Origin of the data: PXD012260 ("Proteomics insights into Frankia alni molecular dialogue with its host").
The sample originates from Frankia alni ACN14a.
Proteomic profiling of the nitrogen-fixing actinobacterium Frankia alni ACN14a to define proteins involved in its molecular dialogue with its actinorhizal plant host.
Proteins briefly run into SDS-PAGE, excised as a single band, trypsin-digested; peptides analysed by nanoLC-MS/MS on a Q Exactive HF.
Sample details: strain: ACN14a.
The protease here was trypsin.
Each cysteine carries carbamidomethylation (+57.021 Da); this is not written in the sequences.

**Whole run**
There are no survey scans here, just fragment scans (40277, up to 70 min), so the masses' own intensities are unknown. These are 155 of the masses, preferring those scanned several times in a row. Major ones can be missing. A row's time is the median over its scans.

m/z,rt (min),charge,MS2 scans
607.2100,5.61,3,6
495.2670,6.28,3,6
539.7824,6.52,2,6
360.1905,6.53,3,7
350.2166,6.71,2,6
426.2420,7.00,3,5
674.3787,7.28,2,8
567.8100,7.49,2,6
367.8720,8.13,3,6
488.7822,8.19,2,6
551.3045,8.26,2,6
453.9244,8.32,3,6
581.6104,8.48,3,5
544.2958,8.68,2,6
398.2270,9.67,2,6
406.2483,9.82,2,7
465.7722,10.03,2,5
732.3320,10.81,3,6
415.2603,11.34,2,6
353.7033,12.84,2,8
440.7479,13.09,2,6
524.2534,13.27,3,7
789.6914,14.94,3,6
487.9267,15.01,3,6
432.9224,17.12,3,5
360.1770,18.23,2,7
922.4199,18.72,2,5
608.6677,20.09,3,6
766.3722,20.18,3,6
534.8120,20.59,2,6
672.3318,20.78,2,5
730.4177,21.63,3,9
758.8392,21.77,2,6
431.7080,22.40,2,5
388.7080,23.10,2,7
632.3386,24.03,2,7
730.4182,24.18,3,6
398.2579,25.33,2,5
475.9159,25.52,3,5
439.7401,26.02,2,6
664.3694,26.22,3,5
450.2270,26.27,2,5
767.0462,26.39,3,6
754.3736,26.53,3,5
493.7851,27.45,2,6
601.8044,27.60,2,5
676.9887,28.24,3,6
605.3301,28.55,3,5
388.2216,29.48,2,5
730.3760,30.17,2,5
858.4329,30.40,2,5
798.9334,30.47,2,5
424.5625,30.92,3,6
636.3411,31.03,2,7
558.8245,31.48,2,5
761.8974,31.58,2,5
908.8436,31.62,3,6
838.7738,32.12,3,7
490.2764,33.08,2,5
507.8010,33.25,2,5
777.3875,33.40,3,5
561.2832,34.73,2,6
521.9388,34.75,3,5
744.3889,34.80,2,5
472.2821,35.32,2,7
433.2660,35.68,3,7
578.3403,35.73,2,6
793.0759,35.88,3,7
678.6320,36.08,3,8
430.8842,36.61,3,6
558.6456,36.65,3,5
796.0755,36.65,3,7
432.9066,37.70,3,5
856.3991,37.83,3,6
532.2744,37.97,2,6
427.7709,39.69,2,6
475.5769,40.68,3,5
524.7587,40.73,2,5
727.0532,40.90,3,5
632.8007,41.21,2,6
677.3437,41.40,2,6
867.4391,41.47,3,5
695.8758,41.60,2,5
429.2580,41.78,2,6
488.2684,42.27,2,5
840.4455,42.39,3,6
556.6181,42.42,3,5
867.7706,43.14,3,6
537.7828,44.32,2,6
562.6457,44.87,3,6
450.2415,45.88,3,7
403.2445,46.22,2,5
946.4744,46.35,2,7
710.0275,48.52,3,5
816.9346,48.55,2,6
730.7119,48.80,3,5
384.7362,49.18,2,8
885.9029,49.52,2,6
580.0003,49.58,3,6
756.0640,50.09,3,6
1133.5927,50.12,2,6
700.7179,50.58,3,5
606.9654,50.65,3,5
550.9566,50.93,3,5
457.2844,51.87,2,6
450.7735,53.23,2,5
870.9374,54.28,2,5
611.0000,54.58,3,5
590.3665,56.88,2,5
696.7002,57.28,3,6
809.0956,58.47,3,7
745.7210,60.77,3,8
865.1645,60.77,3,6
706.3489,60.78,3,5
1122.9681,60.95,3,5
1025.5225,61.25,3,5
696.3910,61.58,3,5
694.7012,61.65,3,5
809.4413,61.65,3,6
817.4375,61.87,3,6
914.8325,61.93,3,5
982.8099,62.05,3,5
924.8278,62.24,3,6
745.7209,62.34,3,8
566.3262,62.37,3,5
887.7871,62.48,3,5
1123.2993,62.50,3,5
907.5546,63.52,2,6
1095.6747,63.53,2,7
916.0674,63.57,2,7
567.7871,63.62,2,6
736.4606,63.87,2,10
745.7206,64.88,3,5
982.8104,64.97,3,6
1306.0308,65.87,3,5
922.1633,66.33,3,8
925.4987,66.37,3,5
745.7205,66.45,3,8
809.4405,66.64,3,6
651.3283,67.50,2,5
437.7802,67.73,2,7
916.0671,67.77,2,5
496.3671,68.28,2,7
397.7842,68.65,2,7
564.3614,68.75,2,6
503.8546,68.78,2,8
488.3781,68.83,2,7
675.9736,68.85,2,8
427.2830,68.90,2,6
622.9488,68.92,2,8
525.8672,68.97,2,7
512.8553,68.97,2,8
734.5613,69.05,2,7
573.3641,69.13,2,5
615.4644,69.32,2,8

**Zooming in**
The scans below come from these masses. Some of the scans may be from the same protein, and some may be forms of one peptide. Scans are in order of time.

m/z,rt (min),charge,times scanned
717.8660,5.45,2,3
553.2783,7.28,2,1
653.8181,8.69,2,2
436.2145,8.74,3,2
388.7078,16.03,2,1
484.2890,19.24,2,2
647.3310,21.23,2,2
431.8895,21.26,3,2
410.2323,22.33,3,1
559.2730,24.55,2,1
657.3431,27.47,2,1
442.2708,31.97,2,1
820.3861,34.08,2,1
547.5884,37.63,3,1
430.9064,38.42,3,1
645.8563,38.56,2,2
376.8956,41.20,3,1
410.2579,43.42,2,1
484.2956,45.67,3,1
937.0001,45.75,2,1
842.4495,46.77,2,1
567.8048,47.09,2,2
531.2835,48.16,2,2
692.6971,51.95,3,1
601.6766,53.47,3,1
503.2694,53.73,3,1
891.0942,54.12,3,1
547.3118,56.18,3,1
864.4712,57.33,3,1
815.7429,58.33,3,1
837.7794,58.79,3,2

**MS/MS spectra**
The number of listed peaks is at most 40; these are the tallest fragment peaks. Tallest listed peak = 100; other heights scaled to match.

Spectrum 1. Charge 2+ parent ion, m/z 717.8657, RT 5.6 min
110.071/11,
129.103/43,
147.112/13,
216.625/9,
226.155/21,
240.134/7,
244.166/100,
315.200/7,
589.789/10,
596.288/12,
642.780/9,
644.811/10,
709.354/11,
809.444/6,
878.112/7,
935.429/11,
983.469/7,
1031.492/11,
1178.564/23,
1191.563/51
Best candidate: KQFGGHAEQHAPK (confidence 0.99)
Interpreted peaks: {"147.112": "y1", "244.166": "y2", "315.200": "y3", "709.354": "y6", "1031.492": "y10", "1178.564": "y11", "589.789": "y11++", "983.469": "b9", "1191.563": "b11", "596.288": "b11++", "644.811": "b12++", "129.103": "y1-H2O", "226.155": "y2-H2O", "240.134": "b2-NH3", "110.071": "imm H"}

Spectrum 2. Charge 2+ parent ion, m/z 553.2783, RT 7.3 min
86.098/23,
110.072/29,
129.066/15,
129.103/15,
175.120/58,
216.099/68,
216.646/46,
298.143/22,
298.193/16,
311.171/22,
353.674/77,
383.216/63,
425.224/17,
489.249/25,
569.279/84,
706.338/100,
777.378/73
Best candidate: GASLAHADAHR (confidence 0.99)
Interpreted peaks: {"175.120": "y1", "383.216": "y3", "569.279": "y5", "706.338": "y6", "353.674": "y6++", "777.378": "y7", "489.249": "y9++", "129.066": "b2", "216.099": "b3", "311.171": "b4-H2O", "86.098": "imm L/I", "110.072": "imm H"}

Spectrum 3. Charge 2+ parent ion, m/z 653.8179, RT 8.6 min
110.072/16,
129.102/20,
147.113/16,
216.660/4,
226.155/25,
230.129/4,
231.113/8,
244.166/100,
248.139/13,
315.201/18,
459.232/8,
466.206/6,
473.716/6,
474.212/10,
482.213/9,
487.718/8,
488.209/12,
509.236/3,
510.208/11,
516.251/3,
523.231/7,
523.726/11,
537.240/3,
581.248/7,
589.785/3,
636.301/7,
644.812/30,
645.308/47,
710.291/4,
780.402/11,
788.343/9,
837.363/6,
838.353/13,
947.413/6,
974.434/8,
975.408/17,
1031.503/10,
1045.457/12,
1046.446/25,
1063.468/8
Relative to scan 1, the neutral mass is about 128.10 Da lighter. Shared peaks include that scan's y1, y2, y3, y10 and y11++. Moved by the same mass: that scan's b11 to 1063.468 (b10 here).
Best candidate: QFGGHAEQHAPK (confidence 0.99)
Interpreted peaks: {"147.113": "y1", "244.166": "y2", "315.201": "y3", "780.402": "y7", "459.232": "y8++", "1031.503": "y10", "516.251": "y10++", "589.785": "y11++", "1063.468": "b10", "129.102": "y1-H2O", "226.155": "y2-H2O", "510.208": "b5-NH3", "581.248": "b6-NH3", "710.291": "b7-NH3", "837.363": "b8-H2O", "838.353": "b8-NH3", "974.434": "b9-H2O", "975.408": "b9-NH3", "487.718": "b9-H2O++", "488.209": "b9-NH3++", "1045.457": "b10-H2O", "1046.446": "b10-NH3", "523.231": "b10-H2O++", "523.726": "b10-NH3++", "248.139": "a2", "644.812": "prec-H2O++", "645.308": "prec-NH3++", "466.206": "int. HAEQ", "110.072": "imm H"}

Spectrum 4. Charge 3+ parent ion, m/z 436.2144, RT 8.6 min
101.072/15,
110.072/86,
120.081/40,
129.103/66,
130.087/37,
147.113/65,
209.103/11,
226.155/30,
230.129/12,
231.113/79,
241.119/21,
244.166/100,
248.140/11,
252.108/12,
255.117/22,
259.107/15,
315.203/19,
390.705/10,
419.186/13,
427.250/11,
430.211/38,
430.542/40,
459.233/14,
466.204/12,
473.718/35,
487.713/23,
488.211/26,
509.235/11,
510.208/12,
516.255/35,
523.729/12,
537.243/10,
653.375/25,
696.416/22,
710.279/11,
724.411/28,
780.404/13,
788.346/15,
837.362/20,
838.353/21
The same neutral mass as scan 3, in a different charge state and at about the same time. Recurring here: that scan's y1, y2, y3, y7, y8++ and y10++.
Best candidate: QFGGHAEQHAPK (confidence 0.99)
Interpreted peaks: {"147.113": "y1", "244.166": "y2", "315.203": "y3", "780.404": "y7", "390.705": "y7++", "459.233": "y8++", "516.255": "y10++", "129.103": "y1-H2O", "130.087": "y1-NH3", "226.155": "y2-H2O", "259.107": "b2-NH3", "510.208": "b5-NH3", "255.117": "b5-H2O++", "837.362": "b8-H2O", "838.353": "b8-NH3", "419.186": "b8-H2O++", "487.713": "b9-H2O++", "488.211": "b9-NH3++", "523.729": "b10-NH3++", "101.072": "a1", "248.140": "a2", "430.211": "prec-H2O+++", "430.542": "prec-NH3+++", "209.103": "int. HA", "252.108": "int. GGH", "466.204": "int. HAEQ", "110.072": "imm H", "120.081": "imm F"}

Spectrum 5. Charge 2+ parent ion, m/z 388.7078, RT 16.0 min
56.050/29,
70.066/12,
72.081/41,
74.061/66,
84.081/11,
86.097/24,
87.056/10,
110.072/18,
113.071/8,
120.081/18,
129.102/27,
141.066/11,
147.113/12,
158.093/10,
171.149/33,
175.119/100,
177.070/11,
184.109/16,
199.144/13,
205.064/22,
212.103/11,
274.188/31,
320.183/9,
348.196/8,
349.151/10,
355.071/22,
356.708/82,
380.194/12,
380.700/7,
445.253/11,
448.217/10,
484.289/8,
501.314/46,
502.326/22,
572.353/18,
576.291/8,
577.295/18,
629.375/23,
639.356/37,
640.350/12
Best candidate: M(+15.99)GANLVR (confidence 0.99)
Interpreted peaks: {"175.119": "y1", "274.188": "y2", "501.314": "y4", "572.353": "y5", "629.375": "y6", "205.064": "b2", "158.093": "y1-NH3", "484.289": "y4-NH3", "141.066": "b2-CH4SO", "212.103": "b3-CH4SO", "177.070": "a2", "356.708": "prec-CH4SO++", "380.194": "prec-NH3++", "72.081": "imm V", "86.097": "imm L/I", "87.056": "imm N"}

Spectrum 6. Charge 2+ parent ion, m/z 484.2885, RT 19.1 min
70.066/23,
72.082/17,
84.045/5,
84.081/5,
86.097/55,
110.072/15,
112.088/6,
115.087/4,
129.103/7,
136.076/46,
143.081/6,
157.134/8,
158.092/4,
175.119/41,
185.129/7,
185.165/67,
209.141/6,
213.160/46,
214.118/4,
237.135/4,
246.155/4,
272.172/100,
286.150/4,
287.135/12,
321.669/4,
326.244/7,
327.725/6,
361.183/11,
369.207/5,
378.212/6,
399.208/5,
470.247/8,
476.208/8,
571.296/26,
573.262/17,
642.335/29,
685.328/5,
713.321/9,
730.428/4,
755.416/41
Best candidate: LVLATASHR (confidence 0.99)
Interpreted peaks: {"175.119": "y1", "399.208": "y3", "470.247": "y4", "571.296": "y5", "286.150": "y5++", "642.335": "y6", "321.669": "y6++", "755.416": "y7", "378.212": "y7++", "213.160": "b2", "326.244": "b3", "158.092": "y1-NH3", "369.207": "y7-H2O++", "185.165": "a2", "157.134": "int. LA-CO", "185.129": "int. LA", "72.082": "imm V", "86.097": "imm L/I", "110.072": "imm H", "112.088": "imm R-NH3"}

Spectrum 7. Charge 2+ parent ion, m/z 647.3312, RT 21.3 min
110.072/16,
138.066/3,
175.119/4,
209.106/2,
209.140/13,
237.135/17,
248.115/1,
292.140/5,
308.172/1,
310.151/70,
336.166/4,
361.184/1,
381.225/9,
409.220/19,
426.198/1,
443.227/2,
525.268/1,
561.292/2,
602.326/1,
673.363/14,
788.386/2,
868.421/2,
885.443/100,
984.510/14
Best candidate: TAHVPDAAAVGER (confidence 0.99)
Interpreted peaks: {"175.119": "y1", "361.184": "y3", "602.326": "y6", "673.363": "y7", "788.386": "y8", "885.443": "y9", "443.227": "y9++", "984.510": "y10", "561.292": "y11++", "310.151": "b3", "409.220": "b4", "868.421": "y9-NH3", "292.140": "b3-H2O", "381.225": "a4", "209.140": "int. HV-CO", "237.135": "int. HV", "308.172": "int. AHV", "426.198": "int. PDAAA", "525.268": "int. PDAAAV", "110.072": "imm H"}

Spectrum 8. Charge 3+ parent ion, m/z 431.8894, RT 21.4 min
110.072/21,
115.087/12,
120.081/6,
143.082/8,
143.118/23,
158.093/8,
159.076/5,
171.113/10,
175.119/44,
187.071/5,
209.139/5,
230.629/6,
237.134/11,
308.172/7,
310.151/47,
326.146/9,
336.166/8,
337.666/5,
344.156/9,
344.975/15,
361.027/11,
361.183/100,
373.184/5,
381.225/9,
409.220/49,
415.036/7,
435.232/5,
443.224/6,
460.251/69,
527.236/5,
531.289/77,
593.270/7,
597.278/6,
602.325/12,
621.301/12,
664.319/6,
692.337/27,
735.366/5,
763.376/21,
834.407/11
Same neutral mass as scan 7, in a different charge state and at about the same time. The peaks in common include that scan's b3, b4, y1, y3, y6 and y9++.
Best candidate: TAHVPDAAAVGER (confidence 0.99)
Interpreted peaks: {"175.119": "y1", "361.183": "y3", "460.251": "y4", "230.629": "y4++", "531.289": "y5", "602.325": "y6", "443.224": "y9++", "310.151": "b3", "409.220": "b4", "621.301": "b6", "692.337": "b7", "763.376": "b8", "834.407": "b9", "158.093": "y1-NH3", "344.156": "y3-NH3", "337.666": "b7-H2O++", "373.184": "b8-H2O++", "381.225": "a4", "115.087": "int. AA-CO", "143.082": "int. AA", "143.118": "int. AV-CO", "159.076": "int. DA-CO", "171.113": "int. AV", "187.071": "int. DA", "209.139": "int. HV-CO", "237.134": "int. HV", "308.172": "int. AHV", "110.072": "imm H"}

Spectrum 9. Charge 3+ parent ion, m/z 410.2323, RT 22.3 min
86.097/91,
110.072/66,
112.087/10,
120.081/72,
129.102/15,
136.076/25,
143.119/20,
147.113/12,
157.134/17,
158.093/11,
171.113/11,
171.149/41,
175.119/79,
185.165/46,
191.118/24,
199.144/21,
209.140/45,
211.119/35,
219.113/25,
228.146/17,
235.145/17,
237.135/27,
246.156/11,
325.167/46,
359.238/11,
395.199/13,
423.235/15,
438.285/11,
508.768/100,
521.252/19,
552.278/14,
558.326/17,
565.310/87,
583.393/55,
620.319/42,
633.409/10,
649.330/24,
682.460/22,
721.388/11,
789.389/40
Best candidate: VLARPPAAYDR (confidence 0.90)
Interpreted peaks: {"175.119": "y1", "789.389": "y7", "395.199": "y7++", "508.768": "y9++", "565.310": "y10++", "158.093": "y1-NH3", "185.165": "a2", "438.285": "int. LARP", "86.097": "imm L/I", "112.087": "imm R-NH3", "136.076": "imm Y"}

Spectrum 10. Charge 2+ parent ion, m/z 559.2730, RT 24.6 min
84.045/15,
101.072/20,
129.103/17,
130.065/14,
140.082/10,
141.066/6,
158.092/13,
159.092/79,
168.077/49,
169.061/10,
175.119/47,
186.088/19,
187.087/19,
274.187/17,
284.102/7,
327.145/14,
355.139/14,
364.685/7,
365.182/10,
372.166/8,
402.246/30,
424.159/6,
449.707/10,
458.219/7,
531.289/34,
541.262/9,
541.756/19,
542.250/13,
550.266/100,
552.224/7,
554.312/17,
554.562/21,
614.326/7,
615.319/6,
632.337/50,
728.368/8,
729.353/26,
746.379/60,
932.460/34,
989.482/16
Best candidate: QGWNTEQVR (confidence 0.99)
Interpreted peaks: {"175.119": "y1", "274.187": "y2", "402.246": "y3", "531.289": "y4", "632.337": "y5", "746.379": "y6", "932.460": "y7", "989.482": "y8", "186.088": "b2", "372.166": "b3", "614.326": "y5-H2O", "728.368": "y6-H2O", "729.353": "y6-NH3", "364.685": "y6-H2O++", "365.182": "y6-NH3++", "458.219": "y7-NH3++", "168.077": "b2-H2O", "169.061": "b2-NH3", "355.139": "b3-NH3", "101.072": "a1", "158.092": "a2", "550.266": "prec-H2O++", "84.045": "imm E-H2O", "159.092": "imm W"}

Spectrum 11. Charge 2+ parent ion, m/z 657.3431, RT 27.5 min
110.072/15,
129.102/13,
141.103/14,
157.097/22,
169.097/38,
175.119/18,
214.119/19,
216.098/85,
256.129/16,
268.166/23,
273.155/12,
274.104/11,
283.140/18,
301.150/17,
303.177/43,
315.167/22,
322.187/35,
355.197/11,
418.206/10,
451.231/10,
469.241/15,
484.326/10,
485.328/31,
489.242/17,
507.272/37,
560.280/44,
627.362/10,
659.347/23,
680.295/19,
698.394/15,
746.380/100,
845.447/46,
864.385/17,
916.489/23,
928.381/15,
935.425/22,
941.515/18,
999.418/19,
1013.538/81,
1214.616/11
Best candidate: VGGSPAVSVAADGRA (confidence 0.99)
Interpreted peaks: {"303.177": "y3", "418.206": "y4", "489.242": "y5", "560.280": "y6", "659.347": "y7", "746.380": "y8", "845.447": "y9", "916.489": "y10", "1013.538": "y11", "507.272": "y11++", "1214.616": "y14", "157.097": "b2", "214.119": "b3", "301.150": "b4", "469.241": "b6", "283.140": "b4-H2O", "451.231": "b6-H2O", "129.102": "a2", "273.155": "a4", "141.103": "int. PA-CO", "169.097": "int. PA", "256.129": "int. SPA", "268.166": "int. PAV", "355.197": "int. SPAV"}

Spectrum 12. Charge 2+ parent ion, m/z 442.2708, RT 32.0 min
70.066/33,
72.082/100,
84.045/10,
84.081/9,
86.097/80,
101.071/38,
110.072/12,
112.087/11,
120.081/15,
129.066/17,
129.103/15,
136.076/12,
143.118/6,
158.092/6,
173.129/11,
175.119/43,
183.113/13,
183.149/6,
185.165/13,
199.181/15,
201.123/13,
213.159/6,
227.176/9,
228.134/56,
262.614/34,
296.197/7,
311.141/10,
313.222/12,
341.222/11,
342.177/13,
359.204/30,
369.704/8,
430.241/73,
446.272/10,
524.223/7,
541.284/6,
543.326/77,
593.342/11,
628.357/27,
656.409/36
Best candidate: AGVLLAPSR (confidence 0.99)
Interpreted peaks: {"175.119": "y1", "359.204": "y3", "430.241": "y4", "543.326": "y5", "656.409": "y6", "129.066": "b2", "228.134": "b3", "341.222": "b4", "158.092": "y1-NH3", "342.177": "y3-NH3", "101.071": "a2", "313.222": "a4", "185.165": "int. VL-CO", "199.181": "int. LL-CO", "213.159": "int. VL", "227.176": "int. LL", "70.066": "imm P", "72.082": "imm V", "86.097": "imm L/I", "112.087": "imm R-NH3"}

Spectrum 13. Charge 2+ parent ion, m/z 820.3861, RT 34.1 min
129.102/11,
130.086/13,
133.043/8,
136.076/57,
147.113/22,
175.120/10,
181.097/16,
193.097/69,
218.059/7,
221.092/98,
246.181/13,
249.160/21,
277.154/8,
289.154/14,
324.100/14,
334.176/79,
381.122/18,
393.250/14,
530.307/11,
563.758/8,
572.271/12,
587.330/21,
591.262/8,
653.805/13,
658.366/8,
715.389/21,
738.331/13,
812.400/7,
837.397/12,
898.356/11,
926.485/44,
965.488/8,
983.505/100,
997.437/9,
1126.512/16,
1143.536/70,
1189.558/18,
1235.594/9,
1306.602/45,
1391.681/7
Best candidate: GYLYCGPNGAGHFVK (confidence 0.99)
Interpreted peaks: {"147.113": "y1", "246.181": "y2", "393.250": "y3", "530.307": "y4", "587.330": "y5", "658.366": "y6", "715.389": "y7", "926.485": "y9", "983.505": "y10", "1143.536": "y11", "572.271": "y11++", "1306.602": "y12", "653.805": "y12++", "221.092": "b2", "334.176": "b3", "129.102": "y1-H2O", "130.086": "y1-NH3", "812.400": "y8-NH3", "1126.512": "y11-NH3", "563.758": "y11-NH3++", "738.331": "b14-H2O++", "193.097": "a2", "218.059": "int. CG", "249.160": "int. YL-CO", "277.154": "int. YL", "324.100": "int. YC", "381.122": "int. YCG", "133.043": "imm C(cam)", "136.076": "imm Y"}

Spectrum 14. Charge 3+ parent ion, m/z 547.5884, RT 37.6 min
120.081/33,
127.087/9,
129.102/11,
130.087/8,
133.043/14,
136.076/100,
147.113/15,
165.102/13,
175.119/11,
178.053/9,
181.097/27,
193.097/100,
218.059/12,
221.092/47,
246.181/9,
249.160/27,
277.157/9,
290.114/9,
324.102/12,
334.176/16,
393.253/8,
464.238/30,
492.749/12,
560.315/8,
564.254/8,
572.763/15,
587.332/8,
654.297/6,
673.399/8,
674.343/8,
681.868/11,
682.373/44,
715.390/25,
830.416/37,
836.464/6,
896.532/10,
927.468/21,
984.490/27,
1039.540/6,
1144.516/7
Relative to scan 13, the neutral mass is about 0.99 Da heavier. Shared peaks include that scan's b2, b3, y1, y2, y3, y5 and y7. Shifted by that mass, divided by the ion's charge: that scan's y9 to 927.468, y10 to 984.490, y11 to 1144.516, y11++ to 572.763, y12++ to 654.297.
Best candidate: GYLYCGPN(+0.98)GAGHFVK (confidence 0.99)
Interpreted peaks: {"147.113": "y1", "246.181": "y2", "393.253": "y3", "587.332": "y5", "715.390": "y7", "830.416": "y8", "927.468": "y9", "464.238": "y9++", "984.490": "y10", "492.749": "y10++", "1144.516": "y11", "572.763": "y11++", "654.297": "y12++", "221.092": "b2", "334.176": "b3", "129.102": "y1-H2O", "130.087": "y1-NH3", "564.254": "y11-NH3++", "193.097": "a2", "218.059": "int. CG", "249.160": "int. YL-CO", "277.157": "int. YL", "324.102": "int. YC", "120.081": "imm F", "133.043": "imm C(cam)", "136.076": "imm Y"}

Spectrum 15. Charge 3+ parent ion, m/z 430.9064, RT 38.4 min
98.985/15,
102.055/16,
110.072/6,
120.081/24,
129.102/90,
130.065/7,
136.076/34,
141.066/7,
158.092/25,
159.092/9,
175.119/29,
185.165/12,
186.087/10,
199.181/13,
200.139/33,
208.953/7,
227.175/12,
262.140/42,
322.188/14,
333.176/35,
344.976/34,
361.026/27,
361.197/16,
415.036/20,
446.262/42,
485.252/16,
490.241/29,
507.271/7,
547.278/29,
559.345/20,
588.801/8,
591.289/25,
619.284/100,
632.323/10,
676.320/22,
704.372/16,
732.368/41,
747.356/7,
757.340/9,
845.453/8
Best candidate: RFGEEIILAKD (confidence 0.99)
Interpreted peaks: {"262.140": "y2", "333.176": "y3", "446.262": "y4", "559.345": "y5", "361.197": "b3", "490.241": "b4", "619.284": "b5", "732.368": "b6", "845.453": "b7", "591.289": "a5", "704.372": "a6", "102.055": "imm E", "120.081": "imm F"}

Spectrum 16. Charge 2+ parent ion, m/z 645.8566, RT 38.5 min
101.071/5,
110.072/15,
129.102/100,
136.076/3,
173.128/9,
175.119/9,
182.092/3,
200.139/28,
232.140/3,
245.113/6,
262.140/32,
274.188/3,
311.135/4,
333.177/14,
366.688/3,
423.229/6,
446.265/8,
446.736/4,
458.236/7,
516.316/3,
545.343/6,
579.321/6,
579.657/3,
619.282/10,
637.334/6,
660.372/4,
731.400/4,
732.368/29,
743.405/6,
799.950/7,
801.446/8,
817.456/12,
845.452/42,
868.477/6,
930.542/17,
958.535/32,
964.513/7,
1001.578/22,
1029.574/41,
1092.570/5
Same neutral mass as scan 15, in a different charge state and at about the same time. Shared peaks include that scan's b5, b6, b7, y2, y3 and y4.
Best candidate: RFGEEIILAKD (confidence 0.99)
Interpreted peaks: {"262.140": "y2", "333.177": "y3", "446.265": "y4", "619.282": "b5", "732.368": "b6", "366.688": "b6++", "845.452": "b7", "423.229": "b7++", "958.535": "b8", "1029.574": "b9", "245.113": "y2-NH3", "817.456": "a7", "930.542": "a8", "1001.578": "a9", "200.139": "int. AK"}

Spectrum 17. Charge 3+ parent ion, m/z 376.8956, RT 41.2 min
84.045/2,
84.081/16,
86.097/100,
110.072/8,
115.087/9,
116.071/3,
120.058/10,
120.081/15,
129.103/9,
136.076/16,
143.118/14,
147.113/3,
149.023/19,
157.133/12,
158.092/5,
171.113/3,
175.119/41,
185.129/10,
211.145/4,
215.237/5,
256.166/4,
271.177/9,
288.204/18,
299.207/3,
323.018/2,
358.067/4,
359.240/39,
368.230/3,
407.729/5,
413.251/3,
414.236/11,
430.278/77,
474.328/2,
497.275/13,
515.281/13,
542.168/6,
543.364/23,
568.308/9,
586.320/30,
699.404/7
Best candidate: KGLDTALAALR (confidence 0.99)
Interpreted peaks: {"175.119": "y1", "288.204": "y2", "359.240": "y3", "430.278": "y4", "543.364": "y5", "299.207": "b3", "414.236": "b4", "515.281": "b5", "586.320": "b6", "699.404": "b7", "158.092": "y1-NH3", "271.177": "y2-NH3", "413.251": "y4-NH3", "497.275": "b5-H2O", "568.308": "b6-H2O", "143.118": "int. GL-CO", "157.133": "int. AL-CO", "171.113": "int. GL", "185.129": "int. AL", "256.166": "int. ALA", "84.081": "imm K-NH3", "86.097": "imm L/I"}

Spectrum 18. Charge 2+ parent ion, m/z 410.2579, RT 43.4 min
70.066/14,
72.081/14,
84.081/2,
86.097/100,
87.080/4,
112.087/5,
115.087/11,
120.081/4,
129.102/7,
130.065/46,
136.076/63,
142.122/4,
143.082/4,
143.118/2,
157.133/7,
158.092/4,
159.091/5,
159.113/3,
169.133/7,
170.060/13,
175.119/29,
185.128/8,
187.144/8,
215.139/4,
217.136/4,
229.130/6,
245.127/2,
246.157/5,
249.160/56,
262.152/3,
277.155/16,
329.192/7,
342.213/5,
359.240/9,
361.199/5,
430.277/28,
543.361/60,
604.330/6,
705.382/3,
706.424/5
Best candidate: LYLALAR (confidence 0.99)
Interpreted peaks: {"175.119": "y1", "246.157": "y2", "359.240": "y3", "430.277": "y4", "543.361": "y5", "706.424": "y6", "277.155": "b2", "158.092": "y1-NH3", "229.130": "y2-NH3", "342.213": "y3-NH3", "249.160": "a2", "157.133": "int. LA-CO", "185.128": "int. LA", "86.097": "imm L/I", "112.087": "imm R-NH3", "136.076": "imm Y"}

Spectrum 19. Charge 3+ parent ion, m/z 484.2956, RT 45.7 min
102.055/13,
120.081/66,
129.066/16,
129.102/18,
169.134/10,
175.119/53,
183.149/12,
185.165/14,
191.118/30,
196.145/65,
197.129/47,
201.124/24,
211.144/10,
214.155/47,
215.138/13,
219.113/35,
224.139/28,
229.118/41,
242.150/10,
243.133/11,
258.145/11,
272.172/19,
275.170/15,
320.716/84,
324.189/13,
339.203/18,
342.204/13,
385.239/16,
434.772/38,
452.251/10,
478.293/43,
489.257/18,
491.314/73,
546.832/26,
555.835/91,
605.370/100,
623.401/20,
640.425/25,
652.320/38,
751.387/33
Best candidate: QIVEIVEPLVRR (confidence 0.99)
Interpreted peaks: {"175.119": "y1", "640.425": "y5", "320.716": "y5++", "385.239": "y6++", "434.772": "y7++", "491.314": "y8++", "555.835": "y9++", "605.370": "y10++", "242.150": "b2", "623.401": "y5-NH3", "546.832": "y9-H2O++", "224.139": "b2-H2O", "324.189": "b3-NH3", "452.251": "b4-H2O", "214.155": "a2", "478.293": "prec-H2O+++", "183.149": "int. PL-CO", "201.124": "int. VE-CO", "211.144": "int. PL", "215.138": "int. EI-CO", "229.118": "int. VE", "243.133": "int. EI", "342.204": "int. IVE", "102.055": "imm E"}

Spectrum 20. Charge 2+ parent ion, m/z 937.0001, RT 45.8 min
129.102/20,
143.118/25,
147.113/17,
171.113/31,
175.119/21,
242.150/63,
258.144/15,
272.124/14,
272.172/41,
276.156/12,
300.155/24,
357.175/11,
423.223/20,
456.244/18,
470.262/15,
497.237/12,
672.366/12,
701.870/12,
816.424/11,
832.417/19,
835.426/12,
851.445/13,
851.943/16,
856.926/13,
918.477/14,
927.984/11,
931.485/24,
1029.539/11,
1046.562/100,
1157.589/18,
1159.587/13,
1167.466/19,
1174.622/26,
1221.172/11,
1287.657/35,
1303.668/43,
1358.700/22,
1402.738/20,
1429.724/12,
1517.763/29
Best candidate: GIALDVEQPAGREIFEK at M+1 (confidence 0.90)
Interpreted peaks: {"147.113": "y1", "276.156": "y2", "423.223": "y3", "1046.562": "y9", "1174.622": "y10", "1303.668": "y11", "1402.738": "y12", "701.870": "y12++", "1517.763": "y13", "851.445": "y15++", "171.113": "b2", "242.150": "b3", "470.262": "b5", "129.102": "y1-H2O", "258.144": "y2-H2O", "1029.539": "y9-NH3", "1157.589": "y10-NH3", "143.118": "a2", "927.984": "prec-NH3++", "300.155": "int. ALD", "357.175": "int. VEQ", "851.943": "y15++ M+1"}

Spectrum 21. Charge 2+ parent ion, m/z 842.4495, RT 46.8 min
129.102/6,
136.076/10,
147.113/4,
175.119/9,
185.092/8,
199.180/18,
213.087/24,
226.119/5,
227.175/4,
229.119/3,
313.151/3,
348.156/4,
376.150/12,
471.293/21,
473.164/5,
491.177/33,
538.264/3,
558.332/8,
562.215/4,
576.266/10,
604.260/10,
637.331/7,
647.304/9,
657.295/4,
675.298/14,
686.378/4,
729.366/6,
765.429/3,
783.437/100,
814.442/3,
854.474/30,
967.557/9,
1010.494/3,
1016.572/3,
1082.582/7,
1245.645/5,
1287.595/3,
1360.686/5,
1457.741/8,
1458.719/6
Best candidate: LIPDYDLAPGASPQVK (confidence 0.99)
Interpreted peaks: {"147.113": "y1", "471.293": "y4", "686.378": "y7", "783.437": "y8", "854.474": "y9", "967.557": "y10", "1082.582": "y11", "1245.645": "y12", "1360.686": "y13", "729.366": "y14++", "227.175": "b2", "129.102": "y1-H2O", "765.429": "y8-H2O", "199.180": "a2", "185.092": "int. SP", "213.087": "int. PD", "226.119": "int. PQ", "229.119": "int. DL", "313.151": "int. SPQ", "376.150": "int. PDY", "491.177": "int. PDYD", "538.264": "int. PGASPQ", "604.260": "int. PDYDL", "675.298": "int. PDYDLA", "136.076": "imm Y"}

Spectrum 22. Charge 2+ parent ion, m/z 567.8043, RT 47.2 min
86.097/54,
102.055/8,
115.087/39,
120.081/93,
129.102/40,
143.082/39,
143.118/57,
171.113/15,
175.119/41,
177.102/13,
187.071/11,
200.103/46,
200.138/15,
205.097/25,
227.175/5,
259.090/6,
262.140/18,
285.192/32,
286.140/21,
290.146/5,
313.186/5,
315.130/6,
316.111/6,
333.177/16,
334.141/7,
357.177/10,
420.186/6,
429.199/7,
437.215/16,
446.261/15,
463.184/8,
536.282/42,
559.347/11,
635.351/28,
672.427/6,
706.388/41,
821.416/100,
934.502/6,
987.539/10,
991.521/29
Relative to scan 15, this peptide measures about 156.10 Da lighter. Shared peaks include that scan's y2, y3, y4 and y5. Shifted by that mass: scan 15's b3 to 205.097 (b2 here), b4 to 334.141 (b3 here), b5 to 463.184 (b4 here).
Best candidate: FGEEIILAKD (confidence 0.99)
Interpreted peaks: {"262.140": "y2", "333.177": "y3", "446.261": "y4", "559.347": "y5", "672.427": "y6", "987.539": "y9", "205.097": "b2", "334.141": "b3", "463.184": "b4", "177.102": "a2", "316.111": "int. GEE", "429.199": "int. GEEI", "86.097": "imm L/I", "102.055": "imm E", "120.081": "imm F"}
Probably co-isolated: AAGIDAVVFDR (2+), giving b2 143.082, y1 175.119, b3 200.103, y2 290.146, b4 313.186, y3 437.215, y4 536.282, y5 635.351, y6 706.388, y7 821.416, y8 934.502, y9 991.521

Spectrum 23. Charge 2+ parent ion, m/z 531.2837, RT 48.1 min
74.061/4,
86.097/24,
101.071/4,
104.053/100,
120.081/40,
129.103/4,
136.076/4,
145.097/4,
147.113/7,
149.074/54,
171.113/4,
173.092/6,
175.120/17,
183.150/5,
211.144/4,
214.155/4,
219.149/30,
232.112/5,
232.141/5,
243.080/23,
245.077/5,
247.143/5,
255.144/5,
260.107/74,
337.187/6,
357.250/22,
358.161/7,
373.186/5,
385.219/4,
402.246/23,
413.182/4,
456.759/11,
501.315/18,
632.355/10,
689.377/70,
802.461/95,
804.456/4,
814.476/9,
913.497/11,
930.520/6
Best candidate: MQLGMVGLGR (confidence 0.99)
Interpreted peaks: {"175.120": "y1", "232.141": "y2", "402.246": "y4", "501.315": "y5", "632.355": "y6", "689.377": "y7", "802.461": "y8", "930.520": "y9", "260.107": "b2", "385.219": "y4-NH3", "913.497": "y9-NH3", "243.080": "b2-NH3", "413.182": "b4-NH3", "232.112": "a2", "171.113": "int. LG", "86.097": "imm L/I", "101.071": "imm Q", "104.053": "imm M"}

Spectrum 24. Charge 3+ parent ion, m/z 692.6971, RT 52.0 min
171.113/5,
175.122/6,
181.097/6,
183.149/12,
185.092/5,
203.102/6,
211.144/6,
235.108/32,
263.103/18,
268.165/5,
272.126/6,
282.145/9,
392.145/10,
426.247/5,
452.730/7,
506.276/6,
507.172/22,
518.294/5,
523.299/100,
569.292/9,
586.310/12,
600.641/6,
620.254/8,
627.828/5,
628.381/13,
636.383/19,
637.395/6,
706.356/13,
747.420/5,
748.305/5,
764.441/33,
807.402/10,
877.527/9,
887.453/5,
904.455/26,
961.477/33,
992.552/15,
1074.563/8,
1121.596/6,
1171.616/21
Best candidate: none found

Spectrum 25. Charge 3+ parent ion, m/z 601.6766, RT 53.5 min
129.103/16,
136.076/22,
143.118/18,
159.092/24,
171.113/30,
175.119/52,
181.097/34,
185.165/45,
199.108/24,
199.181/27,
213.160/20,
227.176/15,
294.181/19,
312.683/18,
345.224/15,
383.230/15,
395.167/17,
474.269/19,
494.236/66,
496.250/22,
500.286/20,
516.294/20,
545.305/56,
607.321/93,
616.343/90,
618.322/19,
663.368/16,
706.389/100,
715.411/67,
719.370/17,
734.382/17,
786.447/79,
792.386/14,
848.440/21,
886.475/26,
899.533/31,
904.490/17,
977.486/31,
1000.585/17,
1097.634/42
Best candidate: HADAVIVPTLAVAAEVAR (confidence 0.99)
Interpreted peaks: {"175.119": "y1", "345.224": "y3", "474.269": "y4", "545.305": "y5", "616.343": "y6", "715.411": "y7", "786.447": "y8", "899.533": "y9", "1000.585": "y10", "1097.634": "y11", "395.167": "b4", "494.236": "b5", "607.321": "b6", "706.389": "b7", "904.490": "b9", "886.475": "b9-H2O", "500.286": "b10-H2O++", "143.118": "int. AV-CO", "171.113": "int. AV", "181.097": "int. PT-H2O", "185.165": "int. VI-CO", "199.108": "int. PT", "213.160": "int. VI", "383.230": "int. PTLA"}

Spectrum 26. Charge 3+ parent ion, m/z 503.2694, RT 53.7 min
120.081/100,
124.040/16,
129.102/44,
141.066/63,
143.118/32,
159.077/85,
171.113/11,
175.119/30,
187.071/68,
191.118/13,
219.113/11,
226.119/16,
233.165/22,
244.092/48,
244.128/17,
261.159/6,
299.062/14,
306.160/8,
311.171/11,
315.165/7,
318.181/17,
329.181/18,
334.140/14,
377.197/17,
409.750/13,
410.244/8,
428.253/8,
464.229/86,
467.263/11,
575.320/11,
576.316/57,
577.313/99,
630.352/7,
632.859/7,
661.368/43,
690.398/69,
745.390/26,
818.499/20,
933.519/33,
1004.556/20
Best candidate: GEGLFADKLLSAMR (confidence 0.99)
Interpreted peaks: {"175.119": "y1", "306.160": "y2", "377.197": "y3", "464.229": "y4", "577.313": "y5", "690.398": "y6", "818.499": "y7", "409.750": "y7++", "933.519": "y8", "467.263": "y8++", "1004.556": "y9", "576.316": "y10++", "632.859": "y11++", "661.368": "y12++", "187.071": "b2", "244.092": "b3", "159.077": "a2", "143.118": "int. GL-CO", "171.113": "int. GL", "191.118": "int. FA-CO", "219.113": "int. FA", "233.165": "int. LF-CO", "244.128": "int. DK", "261.159": "int. LF", "315.165": "int. ADK", "318.181": "int. GLF", "334.140": "int. FAD", "428.253": "int. ADKL", "120.081": "imm F"}

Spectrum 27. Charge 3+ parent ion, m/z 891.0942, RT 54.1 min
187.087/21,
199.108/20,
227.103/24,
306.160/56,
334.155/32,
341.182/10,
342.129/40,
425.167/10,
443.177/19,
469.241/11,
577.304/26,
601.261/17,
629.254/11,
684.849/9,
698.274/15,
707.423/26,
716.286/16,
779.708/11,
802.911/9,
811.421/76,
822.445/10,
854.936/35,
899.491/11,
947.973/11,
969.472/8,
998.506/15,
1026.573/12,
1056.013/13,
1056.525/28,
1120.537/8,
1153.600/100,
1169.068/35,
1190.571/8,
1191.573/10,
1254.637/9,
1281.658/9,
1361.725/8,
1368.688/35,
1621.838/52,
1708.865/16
Best candidate: FWPEDTWSPGVSQPSFDKQYIR at M+1 (confidence 0.90)
Interpreted peaks: {"707.423": "y5", "822.445": "y6", "1153.600": "y9", "577.304": "y9++", "1281.658": "y10", "1368.688": "y11", "684.849": "y11++", "1621.838": "y14", "811.421": "y14++", "1708.865": "y15", "854.936": "y15++", "947.973": "y16++", "998.506": "y17++", "1056.013": "y18++", "1120.537": "y19++", "1169.068": "y20++", "779.708": "y20+++", "334.155": "b2", "802.911": "y14-NH3++", "306.160": "a2", "199.108": "int. PE-CO", "227.103": "int. PE", "341.182": "int. SPGV", "342.129": "int. PED", "443.177": "int. PEDT", "469.241": "int. PGVSQ", "629.254": "int. PEDTW", "716.286": "int. PEDTWS"}

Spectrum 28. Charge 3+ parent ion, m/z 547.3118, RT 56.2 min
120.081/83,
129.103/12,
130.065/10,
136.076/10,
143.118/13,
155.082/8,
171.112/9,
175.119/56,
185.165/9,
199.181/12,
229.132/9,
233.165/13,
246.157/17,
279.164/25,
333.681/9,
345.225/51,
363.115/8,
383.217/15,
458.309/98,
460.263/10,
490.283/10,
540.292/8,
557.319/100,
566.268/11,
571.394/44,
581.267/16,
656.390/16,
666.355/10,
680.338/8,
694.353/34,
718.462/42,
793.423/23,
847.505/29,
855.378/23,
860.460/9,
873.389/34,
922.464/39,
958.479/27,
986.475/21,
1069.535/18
Best candidate: LGTHGDLVEFLLVAR (confidence 0.99)
Interpreted peaks: {"175.119": "y1", "246.157": "y2", "345.225": "y3", "458.309": "y4", "571.394": "y5", "718.462": "y6", "847.505": "y7", "171.112": "b2", "581.267": "b6", "694.353": "b7", "793.423": "b8", "922.464": "b9", "1069.535": "b10", "229.132": "y2-NH3", "143.118": "a2", "666.355": "a7", "120.081": "imm F"}
Probably co-isolated: FRFDYGSIVPWVR (3+), giving y4 557.319, y5 656.390, b7 873.389, b8 986.475

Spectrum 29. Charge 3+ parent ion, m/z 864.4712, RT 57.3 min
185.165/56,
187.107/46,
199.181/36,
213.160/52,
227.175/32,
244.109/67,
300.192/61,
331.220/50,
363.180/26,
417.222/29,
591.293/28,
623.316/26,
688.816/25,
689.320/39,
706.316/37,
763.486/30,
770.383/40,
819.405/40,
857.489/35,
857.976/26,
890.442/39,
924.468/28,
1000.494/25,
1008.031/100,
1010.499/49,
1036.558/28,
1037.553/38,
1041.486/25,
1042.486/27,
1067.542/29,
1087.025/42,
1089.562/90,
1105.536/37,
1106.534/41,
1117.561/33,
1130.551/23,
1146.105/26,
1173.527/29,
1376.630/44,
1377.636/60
Best candidate: SVLLYGEDNANSLAVLTGLTIDRR at M+1 (confidence 0.90)
Interpreted peaks: {"331.220": "y2", "857.489": "y16++", "1008.031": "y19++", "1089.562": "y20++", "1146.105": "y21++", "187.107": "b2", "300.192": "b3"}

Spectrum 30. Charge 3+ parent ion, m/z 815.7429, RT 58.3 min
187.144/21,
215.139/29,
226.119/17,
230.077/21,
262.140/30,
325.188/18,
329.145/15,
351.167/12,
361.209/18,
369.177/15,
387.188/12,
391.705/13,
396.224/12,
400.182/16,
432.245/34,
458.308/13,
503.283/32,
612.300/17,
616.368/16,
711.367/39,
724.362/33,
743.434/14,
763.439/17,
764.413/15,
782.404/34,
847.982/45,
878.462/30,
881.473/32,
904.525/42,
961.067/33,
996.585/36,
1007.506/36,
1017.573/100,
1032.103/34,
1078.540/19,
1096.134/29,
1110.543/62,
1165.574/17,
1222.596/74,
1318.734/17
Best candidate: unknown

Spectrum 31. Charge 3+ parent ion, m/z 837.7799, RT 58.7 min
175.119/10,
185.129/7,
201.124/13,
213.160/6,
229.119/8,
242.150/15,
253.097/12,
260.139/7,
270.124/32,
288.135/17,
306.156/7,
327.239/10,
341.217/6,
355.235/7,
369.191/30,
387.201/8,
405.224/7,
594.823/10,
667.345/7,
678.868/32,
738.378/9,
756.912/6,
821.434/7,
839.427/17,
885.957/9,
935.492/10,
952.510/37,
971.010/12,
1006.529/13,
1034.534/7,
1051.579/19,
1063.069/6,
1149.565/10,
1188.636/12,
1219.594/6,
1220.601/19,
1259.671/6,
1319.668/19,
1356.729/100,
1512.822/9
Best candidate: WTVLAAVEEGVPAHVLTASLYER (confidence 0.99)
Interpreted peaks: {"175.119": "y1", "667.345": "y5", "738.378": "y6", "839.427": "y7", "952.510": "y8", "1051.579": "y9", "1188.636": "y10", "594.823": "y10++", "1259.671": "y11", "1356.729": "y12", "678.868": "y12++", "1512.822": "y14", "756.912": "y14++", "821.434": "y15++", "885.957": "y16++", "935.492": "y17++", "971.010": "y18++", "1006.529": "y19++", "1063.069": "y20++", "288.135": "b2", "387.201": "b3", "270.124": "b2-H2O", "369.191": "b3-H2O", "260.139": "a2", "185.129": "int. LA", "201.124": "int. TV", "213.160": "int. VL", "229.119": "int. VE", "242.150": "int. AAV", "306.156": "int. PAH", "355.235": "int. VLAA", "405.224": "int. VPAH"}

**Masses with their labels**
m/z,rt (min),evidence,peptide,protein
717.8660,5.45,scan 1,KQFGGHAEQHAPK,gnd
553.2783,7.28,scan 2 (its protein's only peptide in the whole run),GASLAHADAHR,Uncharacterized protein (Q0RU26) (rests on one peptide)
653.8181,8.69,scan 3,QFGGHAEQHAPK,gnd
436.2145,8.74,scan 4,QFGGHAEQHAPK,gnd
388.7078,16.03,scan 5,M(+15.99)GANLVR,gnd
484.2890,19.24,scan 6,LVLATASHR,HD domain-containing protein (Q0RS71)
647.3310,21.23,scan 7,TAHVPDAAAVGER,Dehydrogenase (Q0RMZ8)
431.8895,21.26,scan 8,TAHVPDAAAVGER,Dehydrogenase (Q0RMZ8)
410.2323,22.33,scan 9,VLARPPAAYDR,HD domain-containing protein (Q0RS71)
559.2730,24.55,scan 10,QGWNTEQVR,Dehydrogenase (Q0RMZ8)
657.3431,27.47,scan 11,VGGSPAVSVAADGRA,Glycosyl transferase (Q0RRA7)
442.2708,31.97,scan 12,AGVLLAPSR,Glycosyl transferase (Q0RRA7)
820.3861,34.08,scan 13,GYLYCGPNGAGHFVK,gnd
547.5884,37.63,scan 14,GYLYCGPN(+0.98)GAGHFVK,gnd
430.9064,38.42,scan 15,RFGEEIILAKD,Dehydrogenase (Q0RMZ8)
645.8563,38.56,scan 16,RFGEEIILAKD,Dehydrogenase (Q0RMZ8)
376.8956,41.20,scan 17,KGLDTALAALR,Glycosyl transferase (Q0RRA7)
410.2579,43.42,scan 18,LYLALAR,Trehalose synthase (Maltose alpha-D-glucosyltransferase) (Q0RT04)
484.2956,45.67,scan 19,QIVEIVEPLVRR,Cytochrome P450 (Q0REI7)
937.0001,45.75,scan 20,GIALDVEQPAGREIFEK at M+1,Formyl-CoA transferase (Q0RTP0)
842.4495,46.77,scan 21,LIPDYDLAPGASPQVK,Cytochrome P450 (Q0REI7)
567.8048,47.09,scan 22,FGEEIILAKD,Dehydrogenase (Q0RMZ8)
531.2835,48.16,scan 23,MQLGMVGLGR,gnd
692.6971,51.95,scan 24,no label,-
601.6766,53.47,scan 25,HADAVIVPTLAVAAEVAR,Glycosyl transferase (Q0RRA7)
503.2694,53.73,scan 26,GEGLFADKLLSAMR,gnd
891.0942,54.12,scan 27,FWPEDTWSPGVSQPSFDKQYIR at M+1,purC
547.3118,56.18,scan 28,LGTHGDLVEFLLVAR,Trehalose synthase (Maltose alpha-D-glucosyltransferase) (Q0RT04)
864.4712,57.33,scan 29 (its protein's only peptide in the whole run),SVLLYGEDNANSLAVLTGLTIDRR at M+1,Uncharacterized protein (Q0RU26) (rests on one peptide)
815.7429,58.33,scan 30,no label,-
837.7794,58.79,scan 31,WTVLAAVEEGVPAHVLTASLYER,gnd

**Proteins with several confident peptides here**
- Scans 1, 3, 4, 5, 13, 14, 23, 26 and 31: 7 peptides of 6-phosphogluconate dehydrogenase (gnd, Q0RQF3). These scans cover residues 1-17, 174-188, 286-308 and 313-339 of its 341 residues.
- Scans 2 and 29: 2 peptides of Uncharacterized protein (FRAAL0241, Q0RU26). These scans cover residues 695-705 and 1063-1086 of its 1346 residues.
- Scans 6 and 9: 2 peptides of HD domain-containing protein (FRAAL0928, Q0RS71). These scans cover residues 132-140 and 156-166 of its 233 residues.
- Scans 7, 8, 10, 15, 16 and 22: 4 peptides of Dehydrogenase (FRAAL2449, Q0RMZ8). These scans cover residues 212-224, 257-265 and 297-307 of its 307 residues.
- Scans 11, 12, 17 and 25: 4 peptides of Glycosyl transferase (FRAAL1252, Q0RRA7). These scans cover residues 241-258, 311-321, 375-383 and 472-486 of its 486 residues.
- Scans 18 and 28: 2 peptides of Trehalose synthase (Maltose alpha-D-glucosyltransferase) (FRAAL0625, Q0RT04). These scans cover residues 80-94 and 280-286 of its 557 residues.
- Scans 19 and 21: 2 peptides of Cytochrome P450 (FRAAL5490, Q0REI7). These scans cover residues 142-153 and 396-411 of its 440 residues.